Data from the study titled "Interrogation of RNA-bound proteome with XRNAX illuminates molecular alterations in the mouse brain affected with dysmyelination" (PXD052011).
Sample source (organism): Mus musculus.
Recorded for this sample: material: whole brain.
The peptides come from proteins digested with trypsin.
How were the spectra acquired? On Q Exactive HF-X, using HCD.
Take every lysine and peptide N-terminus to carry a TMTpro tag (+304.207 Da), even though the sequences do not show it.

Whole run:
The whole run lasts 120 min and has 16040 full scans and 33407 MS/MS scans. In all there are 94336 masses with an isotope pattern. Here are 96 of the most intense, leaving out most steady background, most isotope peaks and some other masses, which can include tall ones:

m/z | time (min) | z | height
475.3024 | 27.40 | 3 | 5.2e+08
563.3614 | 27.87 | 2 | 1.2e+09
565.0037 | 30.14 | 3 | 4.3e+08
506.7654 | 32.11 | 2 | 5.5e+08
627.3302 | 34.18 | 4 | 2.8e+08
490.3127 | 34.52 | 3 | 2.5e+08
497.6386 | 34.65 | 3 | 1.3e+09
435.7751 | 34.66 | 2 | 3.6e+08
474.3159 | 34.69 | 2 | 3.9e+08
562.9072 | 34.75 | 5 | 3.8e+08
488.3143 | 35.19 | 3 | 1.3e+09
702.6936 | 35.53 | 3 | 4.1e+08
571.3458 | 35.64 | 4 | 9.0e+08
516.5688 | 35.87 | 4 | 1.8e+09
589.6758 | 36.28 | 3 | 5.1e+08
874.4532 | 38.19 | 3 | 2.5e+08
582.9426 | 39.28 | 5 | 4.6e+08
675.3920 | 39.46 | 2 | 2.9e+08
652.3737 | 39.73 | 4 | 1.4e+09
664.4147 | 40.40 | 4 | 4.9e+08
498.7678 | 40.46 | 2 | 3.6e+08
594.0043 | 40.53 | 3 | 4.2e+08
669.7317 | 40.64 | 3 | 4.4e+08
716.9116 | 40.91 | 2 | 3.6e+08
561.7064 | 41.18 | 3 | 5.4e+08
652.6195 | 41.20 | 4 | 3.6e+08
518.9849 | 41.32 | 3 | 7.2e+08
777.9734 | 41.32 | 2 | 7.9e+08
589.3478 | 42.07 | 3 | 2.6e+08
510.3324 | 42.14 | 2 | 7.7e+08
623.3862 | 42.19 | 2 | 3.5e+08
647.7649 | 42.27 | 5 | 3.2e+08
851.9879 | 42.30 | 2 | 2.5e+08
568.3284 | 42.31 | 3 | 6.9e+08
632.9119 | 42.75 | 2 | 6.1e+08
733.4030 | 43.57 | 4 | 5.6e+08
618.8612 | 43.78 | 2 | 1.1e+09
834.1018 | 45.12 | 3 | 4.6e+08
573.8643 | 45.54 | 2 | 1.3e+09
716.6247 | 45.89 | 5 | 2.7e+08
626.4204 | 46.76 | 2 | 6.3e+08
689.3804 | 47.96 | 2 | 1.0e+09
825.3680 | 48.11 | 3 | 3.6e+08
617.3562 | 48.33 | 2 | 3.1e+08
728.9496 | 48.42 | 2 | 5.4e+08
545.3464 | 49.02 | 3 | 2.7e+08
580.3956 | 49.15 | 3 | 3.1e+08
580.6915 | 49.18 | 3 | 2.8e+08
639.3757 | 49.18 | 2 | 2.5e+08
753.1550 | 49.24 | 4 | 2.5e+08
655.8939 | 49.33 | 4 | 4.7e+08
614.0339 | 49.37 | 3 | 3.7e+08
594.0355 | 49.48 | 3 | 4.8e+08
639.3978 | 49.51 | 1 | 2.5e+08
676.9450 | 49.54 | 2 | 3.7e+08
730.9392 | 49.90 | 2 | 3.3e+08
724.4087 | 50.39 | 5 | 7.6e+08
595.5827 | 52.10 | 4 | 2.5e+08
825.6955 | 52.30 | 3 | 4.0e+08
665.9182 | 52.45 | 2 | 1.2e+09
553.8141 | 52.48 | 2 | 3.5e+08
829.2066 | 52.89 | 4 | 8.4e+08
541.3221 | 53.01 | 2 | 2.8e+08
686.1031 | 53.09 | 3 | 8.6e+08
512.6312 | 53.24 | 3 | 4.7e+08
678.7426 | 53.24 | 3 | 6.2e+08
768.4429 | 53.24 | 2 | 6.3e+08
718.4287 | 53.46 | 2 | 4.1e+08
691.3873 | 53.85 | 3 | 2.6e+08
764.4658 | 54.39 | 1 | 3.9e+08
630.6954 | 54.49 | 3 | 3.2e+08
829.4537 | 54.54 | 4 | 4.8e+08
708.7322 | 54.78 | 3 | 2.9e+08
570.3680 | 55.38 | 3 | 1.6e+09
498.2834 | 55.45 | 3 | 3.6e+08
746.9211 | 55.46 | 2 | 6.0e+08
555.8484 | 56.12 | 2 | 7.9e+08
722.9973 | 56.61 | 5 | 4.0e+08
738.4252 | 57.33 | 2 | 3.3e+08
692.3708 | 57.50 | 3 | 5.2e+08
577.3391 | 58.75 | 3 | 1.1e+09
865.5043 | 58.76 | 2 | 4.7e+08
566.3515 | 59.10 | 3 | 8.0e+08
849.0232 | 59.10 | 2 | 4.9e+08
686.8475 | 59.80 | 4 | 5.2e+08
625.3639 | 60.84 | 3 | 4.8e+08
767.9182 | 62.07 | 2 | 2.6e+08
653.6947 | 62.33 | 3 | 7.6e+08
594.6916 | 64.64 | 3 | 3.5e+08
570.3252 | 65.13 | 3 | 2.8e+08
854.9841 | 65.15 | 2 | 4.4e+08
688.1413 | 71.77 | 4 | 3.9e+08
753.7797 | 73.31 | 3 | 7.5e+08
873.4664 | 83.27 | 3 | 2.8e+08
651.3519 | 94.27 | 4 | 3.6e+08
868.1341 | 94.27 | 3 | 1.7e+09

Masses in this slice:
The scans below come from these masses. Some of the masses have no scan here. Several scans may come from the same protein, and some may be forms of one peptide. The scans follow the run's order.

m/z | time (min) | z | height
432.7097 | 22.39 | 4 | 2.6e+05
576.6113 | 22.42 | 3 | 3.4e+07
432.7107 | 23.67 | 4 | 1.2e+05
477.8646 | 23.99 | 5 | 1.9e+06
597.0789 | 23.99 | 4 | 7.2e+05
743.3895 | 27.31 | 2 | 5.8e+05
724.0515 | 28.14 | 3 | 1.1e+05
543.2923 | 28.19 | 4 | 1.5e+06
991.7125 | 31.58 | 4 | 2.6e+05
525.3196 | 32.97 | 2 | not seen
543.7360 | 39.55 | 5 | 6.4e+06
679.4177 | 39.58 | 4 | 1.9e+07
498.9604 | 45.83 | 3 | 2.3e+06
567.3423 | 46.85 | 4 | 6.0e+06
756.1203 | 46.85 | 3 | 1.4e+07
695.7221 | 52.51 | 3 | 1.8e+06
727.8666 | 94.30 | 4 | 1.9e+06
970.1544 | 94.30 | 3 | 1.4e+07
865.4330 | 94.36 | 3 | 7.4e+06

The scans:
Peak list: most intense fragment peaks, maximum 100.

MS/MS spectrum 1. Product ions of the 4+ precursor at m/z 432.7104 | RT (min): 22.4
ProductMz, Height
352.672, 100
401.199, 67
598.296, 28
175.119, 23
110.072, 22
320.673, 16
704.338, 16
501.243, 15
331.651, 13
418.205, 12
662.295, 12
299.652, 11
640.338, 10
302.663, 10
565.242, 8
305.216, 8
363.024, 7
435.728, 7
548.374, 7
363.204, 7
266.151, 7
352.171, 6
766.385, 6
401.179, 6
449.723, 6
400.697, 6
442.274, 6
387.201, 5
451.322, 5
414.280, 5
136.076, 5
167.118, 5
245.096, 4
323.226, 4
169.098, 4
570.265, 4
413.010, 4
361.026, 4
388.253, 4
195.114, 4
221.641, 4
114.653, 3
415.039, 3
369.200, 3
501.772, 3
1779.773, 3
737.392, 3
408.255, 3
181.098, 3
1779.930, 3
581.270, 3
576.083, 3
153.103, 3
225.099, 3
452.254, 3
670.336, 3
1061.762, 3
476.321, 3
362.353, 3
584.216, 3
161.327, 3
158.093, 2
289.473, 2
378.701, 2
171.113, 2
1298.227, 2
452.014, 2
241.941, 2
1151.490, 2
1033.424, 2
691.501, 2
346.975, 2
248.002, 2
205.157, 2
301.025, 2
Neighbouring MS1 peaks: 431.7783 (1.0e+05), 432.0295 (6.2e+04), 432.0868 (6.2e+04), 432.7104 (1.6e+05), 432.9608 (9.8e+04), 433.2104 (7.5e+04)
Peptide call: HM(+15.99)DPPPAPM(+15.99)QDR
Estimated probability: 99%
Runners-up: none close
Source protein: Microtubule-associated protein 1B (Map1b, P14873)
Assigned peaks: 110.072 H immonium; 158.093 y1-NH3; 167.118 int. PP-CO; 169.098 int. PA; 175.119 y1; 195.114 int. PP; 221.641 b1 2+; 245.096 int. PM(+15.99); 266.151 int. PPA; 299.652 y5-CH4SO 2+; 305.216 tag ion; 331.651 y5 2+; 352.672 b3 2+; 363.204 int. PPPA; 401.179 y3-NH3; 401.199 b4 2+; 414.280 a1; 418.205 y3; 442.274 b1; 449.723 b5 2+; 501.243 y4-CH4SO; 565.242 y4; 570.265 y10 2+; 598.296 y5-CH4SO; 640.338 b3-CH4SO; 662.295 y5; 704.338 b3; 737.392 b4-CH4SO; 766.385 y7-CH4SO

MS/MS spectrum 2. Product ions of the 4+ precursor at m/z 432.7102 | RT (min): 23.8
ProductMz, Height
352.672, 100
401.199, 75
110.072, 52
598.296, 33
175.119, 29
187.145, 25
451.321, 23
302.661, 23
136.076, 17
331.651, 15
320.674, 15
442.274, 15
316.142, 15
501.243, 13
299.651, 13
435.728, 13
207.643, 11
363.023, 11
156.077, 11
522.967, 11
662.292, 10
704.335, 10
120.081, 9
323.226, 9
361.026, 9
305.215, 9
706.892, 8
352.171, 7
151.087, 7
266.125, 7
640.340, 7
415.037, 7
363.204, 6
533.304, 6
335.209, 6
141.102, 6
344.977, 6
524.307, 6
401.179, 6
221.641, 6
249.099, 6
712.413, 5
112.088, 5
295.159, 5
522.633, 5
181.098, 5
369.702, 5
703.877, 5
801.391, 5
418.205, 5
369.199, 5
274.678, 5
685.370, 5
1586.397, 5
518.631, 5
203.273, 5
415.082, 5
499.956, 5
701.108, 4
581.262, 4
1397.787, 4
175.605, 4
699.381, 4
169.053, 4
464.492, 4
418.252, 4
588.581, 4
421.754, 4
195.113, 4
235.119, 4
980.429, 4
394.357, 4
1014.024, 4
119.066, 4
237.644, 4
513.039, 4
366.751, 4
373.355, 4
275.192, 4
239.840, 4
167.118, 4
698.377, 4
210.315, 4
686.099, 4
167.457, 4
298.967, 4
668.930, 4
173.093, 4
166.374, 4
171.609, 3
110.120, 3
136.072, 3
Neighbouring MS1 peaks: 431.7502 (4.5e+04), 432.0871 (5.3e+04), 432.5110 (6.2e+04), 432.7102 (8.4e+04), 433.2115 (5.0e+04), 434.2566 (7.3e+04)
Same precursor as scan 1. Shared peaks include that scan's b1 2+, b3, b3 2+, b4 2+, y1, y3, y5 and y5 2+.
Peptide call: HM(+15.99)DPPPAPM(+15.99)QDR
Estimated probability: 98%
Runners-up: none close
Source protein: Microtubule-associated protein 1B (Map1b, P14873)
Assigned peaks: 110.072 H immonium; 112.088 R-NH3 immonium; 175.119 y1; 221.641 b1 2+; 295.159 b2 2+; 299.651 y5-CH4SO 2+; 305.215 tag ion; 331.651 y5 2+; 352.672 b3 2+; 363.204 int. PPPA; 401.179 y3-NH3; 401.199 b4 2+; 418.205 y3; 442.274 b1; 501.243 y4-CH4SO; 598.296 y5-CH4SO; 640.340 b3-CH4SO; 662.292 y5; 704.335 b3; 801.391 b4

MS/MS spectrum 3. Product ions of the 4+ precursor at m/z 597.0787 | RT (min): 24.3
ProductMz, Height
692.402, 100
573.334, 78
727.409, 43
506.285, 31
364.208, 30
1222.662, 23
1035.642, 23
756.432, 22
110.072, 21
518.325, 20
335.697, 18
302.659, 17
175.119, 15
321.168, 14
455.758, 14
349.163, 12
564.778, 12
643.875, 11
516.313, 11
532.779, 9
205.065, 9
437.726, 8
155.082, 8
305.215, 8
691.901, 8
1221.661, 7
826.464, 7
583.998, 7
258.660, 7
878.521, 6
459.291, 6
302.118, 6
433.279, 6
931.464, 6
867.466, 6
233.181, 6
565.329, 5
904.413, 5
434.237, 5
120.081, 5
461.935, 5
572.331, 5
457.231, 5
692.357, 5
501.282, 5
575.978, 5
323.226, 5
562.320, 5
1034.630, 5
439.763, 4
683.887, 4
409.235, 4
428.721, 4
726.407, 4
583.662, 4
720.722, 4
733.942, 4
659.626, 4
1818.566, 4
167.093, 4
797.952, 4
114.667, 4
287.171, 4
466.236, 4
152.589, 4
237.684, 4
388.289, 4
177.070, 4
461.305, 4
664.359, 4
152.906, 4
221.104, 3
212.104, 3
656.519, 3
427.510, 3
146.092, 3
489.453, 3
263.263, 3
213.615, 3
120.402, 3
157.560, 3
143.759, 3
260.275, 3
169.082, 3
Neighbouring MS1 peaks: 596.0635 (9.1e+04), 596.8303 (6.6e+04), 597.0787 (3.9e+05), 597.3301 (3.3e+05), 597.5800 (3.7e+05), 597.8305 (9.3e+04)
Peptide call: PGGGPGM(+15.99)GAPGGHPKPPHR
Estimated probability: 98%
Runners-up: none close
Source protein: Splicing factor, proline- and glutamine-rich (Sfpq, Q8VIJ6)
Assigned peaks: 110.072 H immonium; 155.082 int. GP; 175.119 y1; 177.070 int. GM(+15.99)-CO; 205.065 int. GM(+15.99); 212.104 int. GGP; 302.118 int. PGM(+15.99); 305.215 tag ion; 349.163 int. PGGH; 409.235 y3; 459.291 b2; 461.935 y10 3+; 506.285 y4; 516.313 b3; 518.325 y6 2+; 573.334 b4; 643.875 y9 2+; 683.887 y10-NH3 2+; 692.402 y10 2+; 727.409 b6; 756.432 y12 2+; 867.466 b8-CH4SO; 878.521 int. PGGHPK; 931.464 b8; 1035.642 y6

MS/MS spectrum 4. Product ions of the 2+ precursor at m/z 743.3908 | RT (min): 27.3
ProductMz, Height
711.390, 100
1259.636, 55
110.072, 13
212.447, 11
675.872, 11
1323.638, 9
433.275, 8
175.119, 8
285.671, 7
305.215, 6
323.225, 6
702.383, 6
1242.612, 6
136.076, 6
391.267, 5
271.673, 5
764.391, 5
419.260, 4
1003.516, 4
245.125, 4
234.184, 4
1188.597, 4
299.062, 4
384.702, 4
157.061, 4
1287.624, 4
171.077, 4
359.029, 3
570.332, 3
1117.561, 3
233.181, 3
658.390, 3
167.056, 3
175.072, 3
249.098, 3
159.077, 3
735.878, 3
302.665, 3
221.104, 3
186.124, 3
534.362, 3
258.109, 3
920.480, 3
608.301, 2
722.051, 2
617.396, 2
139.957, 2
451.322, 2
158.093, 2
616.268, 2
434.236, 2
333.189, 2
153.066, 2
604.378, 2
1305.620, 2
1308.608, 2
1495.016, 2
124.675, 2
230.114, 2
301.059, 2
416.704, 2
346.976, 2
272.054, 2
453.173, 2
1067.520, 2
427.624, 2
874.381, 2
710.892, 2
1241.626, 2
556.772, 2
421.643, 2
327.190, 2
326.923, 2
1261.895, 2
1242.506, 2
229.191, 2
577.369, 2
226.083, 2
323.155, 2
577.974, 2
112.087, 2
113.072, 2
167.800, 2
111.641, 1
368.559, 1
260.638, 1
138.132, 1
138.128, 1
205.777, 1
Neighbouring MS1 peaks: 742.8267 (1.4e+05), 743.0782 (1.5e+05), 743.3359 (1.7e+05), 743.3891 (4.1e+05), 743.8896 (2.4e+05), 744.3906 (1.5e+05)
Peptide call: NM(+15.99)GVGVSSTASR
Estimated probability: 90%
Runners-up: none close
Source protein: Organic cation/carnitine transporter 2 (Slc22a5, Q9Z0E8) (or a close relative)
Assigned peaks: 112.087 R-NH3 immonium; 158.093 y1-NH3; 175.119 y1; 245.125 y2-NH3; 305.215 tag ion; 333.189 y3; 391.267 a1; 419.260 b1; 434.236 y4; 608.301 y6; 658.390 b4-CH4SO; 711.390 p-CH4SO 2+; 764.391 y8; 920.480 y10; 1003.516 y11-CH4SO; 1067.520 y11

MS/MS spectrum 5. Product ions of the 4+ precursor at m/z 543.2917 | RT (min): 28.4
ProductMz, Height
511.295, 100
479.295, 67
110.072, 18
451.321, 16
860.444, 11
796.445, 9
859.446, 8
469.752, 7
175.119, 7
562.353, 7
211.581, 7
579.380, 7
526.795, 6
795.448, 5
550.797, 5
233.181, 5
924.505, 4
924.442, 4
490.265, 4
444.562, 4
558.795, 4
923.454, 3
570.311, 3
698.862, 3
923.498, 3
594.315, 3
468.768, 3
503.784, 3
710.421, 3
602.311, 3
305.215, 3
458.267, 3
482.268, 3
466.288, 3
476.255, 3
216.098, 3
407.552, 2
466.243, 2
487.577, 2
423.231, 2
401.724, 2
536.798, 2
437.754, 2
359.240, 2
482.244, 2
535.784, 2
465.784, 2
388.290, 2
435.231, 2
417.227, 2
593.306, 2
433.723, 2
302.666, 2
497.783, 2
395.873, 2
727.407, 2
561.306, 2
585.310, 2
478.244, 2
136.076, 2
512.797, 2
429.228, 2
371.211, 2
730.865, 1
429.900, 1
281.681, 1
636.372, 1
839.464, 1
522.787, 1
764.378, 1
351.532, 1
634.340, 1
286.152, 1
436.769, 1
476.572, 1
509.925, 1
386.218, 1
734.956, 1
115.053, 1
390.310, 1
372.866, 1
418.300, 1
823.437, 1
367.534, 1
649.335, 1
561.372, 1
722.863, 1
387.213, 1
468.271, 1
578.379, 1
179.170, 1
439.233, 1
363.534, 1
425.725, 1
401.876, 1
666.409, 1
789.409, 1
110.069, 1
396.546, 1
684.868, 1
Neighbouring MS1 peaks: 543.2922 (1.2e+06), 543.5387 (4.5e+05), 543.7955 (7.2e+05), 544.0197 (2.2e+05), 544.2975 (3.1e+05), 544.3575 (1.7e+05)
Peptide call: RM(+15.99)EELHSQEMQK
Estimated probability: 98%
Runners-up: none close
Source protein: Splicing factor, proline- and glutamine-rich (Sfpq, Q8VIJ6)
Assigned peaks: 110.072 H immonium; 281.681 y2-NH3 2+; 305.215 tag ion; 372.866 b6 3+; 401.876 b7 3+; 433.723 b4 2+; 444.562 b8 3+; 451.321 y1; 487.577 b9 3+; 490.265 b5 2+; 558.795 b6 2+; 561.372 y2-H2O; 562.353 y2-NH3; 579.380 y2; 593.306 b7-H2O 2+; 602.311 b7 2+; 710.421 y3; 730.865 b9 2+; 839.464 y4

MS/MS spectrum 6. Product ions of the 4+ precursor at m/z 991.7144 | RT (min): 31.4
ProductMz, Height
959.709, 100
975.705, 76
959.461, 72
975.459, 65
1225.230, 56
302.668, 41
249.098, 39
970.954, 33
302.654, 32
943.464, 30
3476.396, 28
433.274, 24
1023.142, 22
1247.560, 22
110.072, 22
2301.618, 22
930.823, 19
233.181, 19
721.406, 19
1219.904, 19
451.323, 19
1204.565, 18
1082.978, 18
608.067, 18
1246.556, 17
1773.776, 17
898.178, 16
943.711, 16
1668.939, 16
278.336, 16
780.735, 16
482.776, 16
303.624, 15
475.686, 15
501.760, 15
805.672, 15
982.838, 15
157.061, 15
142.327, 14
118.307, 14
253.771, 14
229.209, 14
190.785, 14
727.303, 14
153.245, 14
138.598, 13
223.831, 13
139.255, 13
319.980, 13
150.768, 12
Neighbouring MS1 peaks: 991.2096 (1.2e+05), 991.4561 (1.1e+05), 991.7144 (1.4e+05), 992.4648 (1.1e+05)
Peptide call: unknown

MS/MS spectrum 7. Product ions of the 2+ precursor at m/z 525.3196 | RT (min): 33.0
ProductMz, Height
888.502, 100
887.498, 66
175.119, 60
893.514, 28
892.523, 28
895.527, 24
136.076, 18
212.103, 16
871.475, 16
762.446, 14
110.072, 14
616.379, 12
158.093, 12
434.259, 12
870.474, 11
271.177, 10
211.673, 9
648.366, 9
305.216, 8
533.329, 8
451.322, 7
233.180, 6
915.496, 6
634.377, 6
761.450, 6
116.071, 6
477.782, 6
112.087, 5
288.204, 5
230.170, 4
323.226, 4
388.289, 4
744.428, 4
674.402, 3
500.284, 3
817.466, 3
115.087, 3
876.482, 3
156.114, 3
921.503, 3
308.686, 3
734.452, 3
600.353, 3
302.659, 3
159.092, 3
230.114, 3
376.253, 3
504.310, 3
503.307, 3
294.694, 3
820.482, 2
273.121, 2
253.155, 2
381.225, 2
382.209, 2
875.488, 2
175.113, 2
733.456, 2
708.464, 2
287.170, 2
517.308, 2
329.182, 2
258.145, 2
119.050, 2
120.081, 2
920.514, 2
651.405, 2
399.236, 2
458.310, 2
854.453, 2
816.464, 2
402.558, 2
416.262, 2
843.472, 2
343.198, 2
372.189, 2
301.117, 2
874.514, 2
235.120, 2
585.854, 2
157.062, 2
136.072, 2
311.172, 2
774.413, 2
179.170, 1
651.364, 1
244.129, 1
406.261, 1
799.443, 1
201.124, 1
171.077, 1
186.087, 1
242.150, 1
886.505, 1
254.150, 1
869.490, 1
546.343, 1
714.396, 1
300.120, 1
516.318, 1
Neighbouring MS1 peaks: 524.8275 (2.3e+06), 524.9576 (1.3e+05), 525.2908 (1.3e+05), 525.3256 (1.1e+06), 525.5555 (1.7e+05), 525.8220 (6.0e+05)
Peptide call: EVTGALR
Estimated probability: 95%
Runners-up: none close
Source protein: Olfactory receptor MOR283-7 (Or2ag19, Q9EPF5)
Assigned peaks: 112.087 R-NH3 immonium; 158.093 y1-NH3; 175.119 y1; 212.103 int. TGA-H2O; 230.114 int. TGA; 242.150 int. GAL; 258.145 int. VTG; 271.177 y2-NH3; 288.204 y2; 305.216 tag ion; 329.182 int. VTGA; 343.198 int. TGAL; 399.236 y4-NH3; 406.261 a1; 416.262 y4; 434.259 b1; 500.284 y5-NH3; 516.318 p-H2O 2+; 517.308 y5; 533.329 b2; 616.379 y6; 634.377 b3; 744.428 b5-H2O

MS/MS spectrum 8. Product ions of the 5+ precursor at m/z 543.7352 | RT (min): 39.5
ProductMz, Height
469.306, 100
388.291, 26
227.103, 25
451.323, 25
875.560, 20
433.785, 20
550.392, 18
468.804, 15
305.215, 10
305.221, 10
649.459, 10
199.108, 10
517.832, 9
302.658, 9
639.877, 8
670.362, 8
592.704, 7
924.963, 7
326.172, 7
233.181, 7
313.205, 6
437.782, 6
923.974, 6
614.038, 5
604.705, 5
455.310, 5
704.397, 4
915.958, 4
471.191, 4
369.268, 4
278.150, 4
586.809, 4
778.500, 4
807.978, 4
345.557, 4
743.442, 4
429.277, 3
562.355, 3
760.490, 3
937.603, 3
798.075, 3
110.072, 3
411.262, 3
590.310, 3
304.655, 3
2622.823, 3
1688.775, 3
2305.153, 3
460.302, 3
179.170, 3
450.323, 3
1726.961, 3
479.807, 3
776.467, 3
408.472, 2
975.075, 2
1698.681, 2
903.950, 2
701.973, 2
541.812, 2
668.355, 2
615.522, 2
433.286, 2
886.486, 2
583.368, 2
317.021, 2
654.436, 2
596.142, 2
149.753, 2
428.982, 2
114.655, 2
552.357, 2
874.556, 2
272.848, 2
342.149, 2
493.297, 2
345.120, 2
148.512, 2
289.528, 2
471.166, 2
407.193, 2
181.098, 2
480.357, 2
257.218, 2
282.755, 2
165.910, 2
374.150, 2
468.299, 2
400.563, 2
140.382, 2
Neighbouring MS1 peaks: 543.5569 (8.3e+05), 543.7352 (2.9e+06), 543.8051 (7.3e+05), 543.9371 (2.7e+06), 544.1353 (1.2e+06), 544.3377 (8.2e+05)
Peptide call: KEAPPM(+15.99)EKPEVVK
Estimated probability: 99%
Runners-up: none close
Source protein: Small ribosomal subunit protein uS19 (Rps15, P62843)
Assigned peaks: 199.108 int. PE-CO; 227.103 int. PE; 305.215 tag ion; 326.172 int. PEV; 342.149 int. PPM(+15.99); 369.268 b1 2+; 429.277 y5-H2O 2+; 433.785 b2 2+; 451.323 y1; 460.302 b3-H2O 2+; 469.306 b3 2+; 471.191 int. PPM(+15.99)E; 517.832 b4 2+; 550.392 y2; 562.355 int. EK; 614.038 b8 3+; 639.877 b6 2+; 649.459 y3; 654.436 y6 2+; 704.397 b7 2+; 760.490 y4-H2O; 778.500 y4; 875.560 y5; 937.603 b3

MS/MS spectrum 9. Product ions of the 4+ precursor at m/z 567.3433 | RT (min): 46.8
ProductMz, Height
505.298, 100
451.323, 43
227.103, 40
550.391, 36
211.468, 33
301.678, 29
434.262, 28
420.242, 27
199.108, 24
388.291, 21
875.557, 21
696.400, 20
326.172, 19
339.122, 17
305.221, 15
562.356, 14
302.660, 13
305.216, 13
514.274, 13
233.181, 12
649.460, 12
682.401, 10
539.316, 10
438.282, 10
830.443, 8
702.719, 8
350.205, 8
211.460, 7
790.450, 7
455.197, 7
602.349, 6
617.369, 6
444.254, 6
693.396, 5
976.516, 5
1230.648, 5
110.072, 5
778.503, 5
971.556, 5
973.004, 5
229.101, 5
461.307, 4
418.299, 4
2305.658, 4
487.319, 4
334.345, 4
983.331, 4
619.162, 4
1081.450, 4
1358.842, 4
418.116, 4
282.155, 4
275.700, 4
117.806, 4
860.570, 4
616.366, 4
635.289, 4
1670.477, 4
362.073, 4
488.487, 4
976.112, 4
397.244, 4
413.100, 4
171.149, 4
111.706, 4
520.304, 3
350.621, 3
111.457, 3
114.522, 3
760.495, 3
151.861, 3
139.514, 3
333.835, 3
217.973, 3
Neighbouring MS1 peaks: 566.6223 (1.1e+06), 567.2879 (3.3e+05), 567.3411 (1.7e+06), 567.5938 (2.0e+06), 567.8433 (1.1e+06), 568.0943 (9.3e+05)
Against scan 8, this peptide measures about 448.30 Da lighter. Shared peaks include scan 8's y1, y2, y3, y4 and y5.
Peptide call: EAPPMEKPEVVK
Estimated probability: 99%
Runners-up: none close
Source protein: Small ribosomal subunit protein uS19 (Rps15, P62843)
Assigned peaks: 275.700 y2 2+; 305.216 tag ion; 326.172 int. PEV; 434.262 b1; 438.282 y5 2+; 451.323 y1; 455.197 int. PPME; 505.298 b2; 550.391 y2; 602.349 b3; 649.460 y3; 693.396 int. MEK; 696.400 b7 2+; 760.495 y4-H2O; 778.503 y4; 790.450 int. PMEK; 830.443 b5; 875.557 y5

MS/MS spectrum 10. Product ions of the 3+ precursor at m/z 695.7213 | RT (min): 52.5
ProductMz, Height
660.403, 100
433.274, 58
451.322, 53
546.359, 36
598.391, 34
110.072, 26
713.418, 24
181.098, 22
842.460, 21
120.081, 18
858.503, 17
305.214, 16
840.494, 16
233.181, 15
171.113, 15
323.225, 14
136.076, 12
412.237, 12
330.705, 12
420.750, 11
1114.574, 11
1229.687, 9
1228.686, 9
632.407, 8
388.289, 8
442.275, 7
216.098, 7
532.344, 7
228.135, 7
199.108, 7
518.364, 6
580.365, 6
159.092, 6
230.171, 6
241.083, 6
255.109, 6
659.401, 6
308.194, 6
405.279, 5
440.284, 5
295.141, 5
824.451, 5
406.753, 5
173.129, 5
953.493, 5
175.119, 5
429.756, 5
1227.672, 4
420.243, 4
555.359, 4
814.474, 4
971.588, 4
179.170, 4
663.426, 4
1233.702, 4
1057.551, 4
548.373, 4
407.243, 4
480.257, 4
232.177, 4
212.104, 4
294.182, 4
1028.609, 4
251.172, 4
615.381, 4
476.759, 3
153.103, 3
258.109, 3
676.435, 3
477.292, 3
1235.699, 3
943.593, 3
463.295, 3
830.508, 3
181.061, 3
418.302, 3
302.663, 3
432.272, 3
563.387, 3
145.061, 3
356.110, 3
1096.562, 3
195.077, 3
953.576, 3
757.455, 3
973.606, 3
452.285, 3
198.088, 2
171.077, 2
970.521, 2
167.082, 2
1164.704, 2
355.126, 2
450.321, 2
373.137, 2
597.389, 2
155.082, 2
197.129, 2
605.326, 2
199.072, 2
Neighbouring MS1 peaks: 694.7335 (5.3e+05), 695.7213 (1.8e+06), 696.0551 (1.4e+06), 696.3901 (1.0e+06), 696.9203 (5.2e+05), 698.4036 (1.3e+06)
Peptide call: QINPTLGSQEDFK
Estimated probability: 99%
Runners-up: none close
Source protein: Amino acid transporter heavy chain SLC3A2 (Slc3a2, P10852)
Assigned peaks: 120.081 F immonium; 145.061 int. GS; 171.113 int. LG; 181.098 int. PT-H2O; 198.088 int. SQ-H2O; 199.108 int. PT; 212.104 int. NP; 216.098 int. SQ; 228.135 int. IN; 258.109 int. QE; 305.214 tag ion; 355.126 int. QED-H2O; 373.137 int. QED; 405.279 a1; 433.274 b1; 451.322 y1; 476.759 y5-H2O 2+; 518.364 a2; 546.359 b2; 598.391 y2; 605.326 y8-H2O 2+; 632.407 a3; 660.403 b3; 713.418 y3; 757.455 b4; 824.451 y4-H2O; 830.508 a5; 840.494 b5-H2O; 842.460 y4; 858.503 b5; 943.593 a6; 953.493 y5-NH3; 953.576 b6-H2O; 970.521 y5; 971.588 b6; 1028.609 b7; 1057.551 y6; 1096.562 y7-H2O; 1114.574 y7

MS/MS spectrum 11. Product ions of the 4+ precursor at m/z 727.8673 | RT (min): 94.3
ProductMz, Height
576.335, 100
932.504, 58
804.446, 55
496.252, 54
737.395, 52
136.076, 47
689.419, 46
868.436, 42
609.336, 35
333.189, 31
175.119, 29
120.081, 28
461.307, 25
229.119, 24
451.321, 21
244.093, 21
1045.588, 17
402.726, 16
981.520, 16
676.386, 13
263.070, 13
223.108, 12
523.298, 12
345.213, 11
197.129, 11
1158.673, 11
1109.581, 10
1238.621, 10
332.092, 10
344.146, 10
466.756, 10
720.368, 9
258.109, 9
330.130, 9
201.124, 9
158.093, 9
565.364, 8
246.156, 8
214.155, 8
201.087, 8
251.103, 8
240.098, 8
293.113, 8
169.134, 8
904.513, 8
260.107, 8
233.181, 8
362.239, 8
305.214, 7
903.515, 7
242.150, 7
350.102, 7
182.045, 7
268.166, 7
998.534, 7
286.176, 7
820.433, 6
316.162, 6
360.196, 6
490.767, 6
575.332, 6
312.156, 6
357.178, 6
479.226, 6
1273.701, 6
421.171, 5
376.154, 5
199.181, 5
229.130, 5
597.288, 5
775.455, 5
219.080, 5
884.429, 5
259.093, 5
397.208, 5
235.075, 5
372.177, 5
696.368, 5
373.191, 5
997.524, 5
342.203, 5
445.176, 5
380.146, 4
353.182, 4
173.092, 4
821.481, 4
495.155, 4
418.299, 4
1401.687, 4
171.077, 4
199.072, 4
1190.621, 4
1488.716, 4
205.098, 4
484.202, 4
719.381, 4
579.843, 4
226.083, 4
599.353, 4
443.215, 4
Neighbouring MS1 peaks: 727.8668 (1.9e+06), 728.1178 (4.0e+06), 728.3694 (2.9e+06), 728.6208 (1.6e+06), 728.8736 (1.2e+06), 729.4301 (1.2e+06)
Peptide call: GVDLDQLLDM(+15.99)SYEQLMQLYSAR
Estimated probability: 99%
Runners-up: none close
Source protein: Small ribosomal subunit protein uS19 (Rps15, P62843)
Assigned peaks: 136.076 Y immonium; 158.093 y1-NH3; 175.119 y1; 201.124 int. DL-CO; 214.155 int. QL-CO; 223.108 int. SY-CO; 229.119 int. DL; 229.130 y2-NH3; 235.075 int. M(+15.99)S; 240.098 int. EQ-H2O; 242.150 int. QL; 244.093 int. DQ; 246.156 y2; 251.103 int. SY; 258.109 int. EQ; 260.107 int. MQ; 263.070 int. DM(+15.99); 293.113 int. YE; 305.214 tag ion; 316.162 y3-NH3; 332.092 int. DM(+15.99)S-H2O; 333.189 y3; 342.203 int. LLD; 344.146 int. DLD; 350.102 int. DM(+15.99)S; 357.178 int. LDQ; 360.196 y6-H2O 2+; 362.239 b1; 373.191 int. QLM; 376.154 int. LDM(+15.99); 380.146 int. SYE; 421.171 int. YEQ; 443.215 int. VDLD; 461.307 b2; 479.226 y4-NH3; 496.252 y4; 576.335 b3; 609.336 y5; 689.419 b4; 719.381 y6-H2O; 720.368 y6-NH3; 737.395 y6; 804.446 b5; 868.436 y7; 904.513 a6; 932.504 b6; 981.520 y8; 1045.588 b7; 1109.581 y9; 1158.673 b8; 1238.621 y10; 1273.701 b9; 1401.687 y11; 1488.716 y12

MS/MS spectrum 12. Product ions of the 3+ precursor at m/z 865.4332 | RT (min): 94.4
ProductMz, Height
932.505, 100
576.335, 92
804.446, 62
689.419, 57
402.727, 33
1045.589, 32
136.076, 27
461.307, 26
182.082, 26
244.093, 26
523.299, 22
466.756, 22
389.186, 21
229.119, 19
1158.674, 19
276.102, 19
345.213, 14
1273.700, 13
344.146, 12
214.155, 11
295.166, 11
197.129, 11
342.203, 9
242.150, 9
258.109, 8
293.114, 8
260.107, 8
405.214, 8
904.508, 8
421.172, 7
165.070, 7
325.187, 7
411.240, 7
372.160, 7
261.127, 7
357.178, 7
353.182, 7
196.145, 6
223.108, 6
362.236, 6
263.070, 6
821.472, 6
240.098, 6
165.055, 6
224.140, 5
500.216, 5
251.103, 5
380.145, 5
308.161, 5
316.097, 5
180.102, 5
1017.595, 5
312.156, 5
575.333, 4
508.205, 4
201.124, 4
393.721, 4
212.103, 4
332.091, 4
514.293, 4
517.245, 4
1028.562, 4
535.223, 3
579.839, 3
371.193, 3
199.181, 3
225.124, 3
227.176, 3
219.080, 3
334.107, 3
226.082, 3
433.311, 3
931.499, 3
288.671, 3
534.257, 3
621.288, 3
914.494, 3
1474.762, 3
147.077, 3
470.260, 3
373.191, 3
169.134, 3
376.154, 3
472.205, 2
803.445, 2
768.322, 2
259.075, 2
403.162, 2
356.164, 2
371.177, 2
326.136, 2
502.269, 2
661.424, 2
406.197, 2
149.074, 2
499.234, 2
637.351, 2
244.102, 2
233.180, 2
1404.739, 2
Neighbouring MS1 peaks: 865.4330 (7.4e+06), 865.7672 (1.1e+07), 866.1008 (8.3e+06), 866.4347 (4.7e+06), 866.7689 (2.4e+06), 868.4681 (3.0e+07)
Relative to scan 11, the neutral mass is about 314.16 Da lighter. Shared peaks include scan 11's b2, b3, b4, b5, b6, b7, b8 and b9. Moved by the same mass: that scan's y5 to 295.166 (y2 here).
Peptide call: GVDLDQLLDMSYEQLM(+15.99)QLY
Estimated probability: 80%
Runners-up: GVDLDQLLDM(+15.99)SYEQLMQLY (15%)
Same sequence; the site is what is uncertain.
Source protein: Small ribosomal subunit protein uS19 (Rps15, P62843)
Assigned peaks (best match): 136.076 Y immonium; 182.082 y1; 199.181 int. LL-CO; 201.124 int. DL-CO; 214.155 int. QL-CO; 219.080 int. MS; 223.108 int. SY-CO; 227.176 int. LL; 229.119 int. DL; 240.098 int. EQ-H2O; 242.150 int. QL; 244.093 int. DQ; 251.103 int. SY; 258.109 int. EQ; 261.127 int. LM(+15.99); 276.102 int. M(+15.99)Q; 293.114 int. YE; 295.166 y2; 316.097 int. DMS-H2O; 334.107 int. DMS; 342.203 int. LLD; 344.146 int. DLD; 353.182 int. EQL-H2O; 357.178 int. LDQ; 362.236 b1; 371.193 int. EQL; 380.145 int. SYE; 389.186 int. QLM(+15.99); 403.162 int. YEQ-H2O; 405.214 y3-H2O; 406.197 y3-NH3; 421.172 int. YEQ; 433.311 a2; 461.307 b2; 470.260 int. LDQL; 472.205 int. DLDQ; 502.269 int. LM(+15.99)QL; 508.205 int. SYEQ; 517.245 int. QLM(+15.99)Q; 534.257 int. YEQL; 576.335 b3; 661.424 a4; 689.419 b4; 804.446 b5; 904.508 a6; 914.494 b6-H2O; 932.505 b6; 1017.595 a7; 1028.562 b7-NH3; 1045.589 b7; 1158.674 b8; 1273.700 b9; 1404.739 b10

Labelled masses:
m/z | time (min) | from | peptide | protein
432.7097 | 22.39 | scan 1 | HM(+15.99)DPPPAPM(+15.99)QDR | Map1b
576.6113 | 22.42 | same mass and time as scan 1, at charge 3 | HM(+15.99)DPPPAPM(+15.99)QDR | Map1b
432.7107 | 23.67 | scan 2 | HM(+15.99)DPPPAPM(+15.99)QDR | Map1b
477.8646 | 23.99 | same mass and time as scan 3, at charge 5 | PGGGPGM(+15.99)GAPGGHPKPPHR | Sfpq
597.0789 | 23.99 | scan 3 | PGGGPGM(+15.99)GAPGGHPKPPHR | Sfpq
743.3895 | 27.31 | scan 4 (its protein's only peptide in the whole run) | NM(+15.99)GVGVSSTASR | Slc22a5 (or a close relative) (rests on one peptide)
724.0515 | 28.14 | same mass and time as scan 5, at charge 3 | RM(+15.99)EELHSQEMQK | Sfpq
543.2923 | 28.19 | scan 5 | RM(+15.99)EELHSQEMQK | Sfpq
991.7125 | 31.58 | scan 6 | unknown | -
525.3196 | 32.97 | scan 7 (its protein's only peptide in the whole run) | EVTGALR | Or2ag19 (rests on one peptide)
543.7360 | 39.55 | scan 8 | KEAPPM(+15.99)EKPEVVK | Rps15
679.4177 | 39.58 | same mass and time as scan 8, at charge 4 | KEAPPM(+15.99)EKPEVVK | Rps15
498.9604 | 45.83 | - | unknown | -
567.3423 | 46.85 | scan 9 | EAPPMEKPEVVK | Rps15
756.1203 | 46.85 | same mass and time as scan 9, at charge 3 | EAPPMEKPEVVK | Rps15
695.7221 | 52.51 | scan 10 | QINPTLGSQEDFK | Slc3a2
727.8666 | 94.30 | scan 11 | GVDLDQLLDM(+15.99)SYEQLMQLYSAR | Rps15
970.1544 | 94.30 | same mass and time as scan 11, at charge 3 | GVDLDQLLDM(+15.99)SYEQLMQLYSAR | Rps15
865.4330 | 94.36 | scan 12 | GVDLDQLLDMSYEQLM(+15.99)QLY (site uncertain) | Rps15

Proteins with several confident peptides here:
- Scans 3 and 5: 2 peptides of Splicing factor, proline- and glutamine-rich (Sfpq, Q8VIJ6). These scans cover residues 210-228 and 540-551 of its 699 residues.
- Scans 8, 9, 11 and 12: 4 peptides of Small ribosomal subunit protein uS19 (Rps15, P62843). These scans cover residues 19-40 and 65-77 of its 145 residues.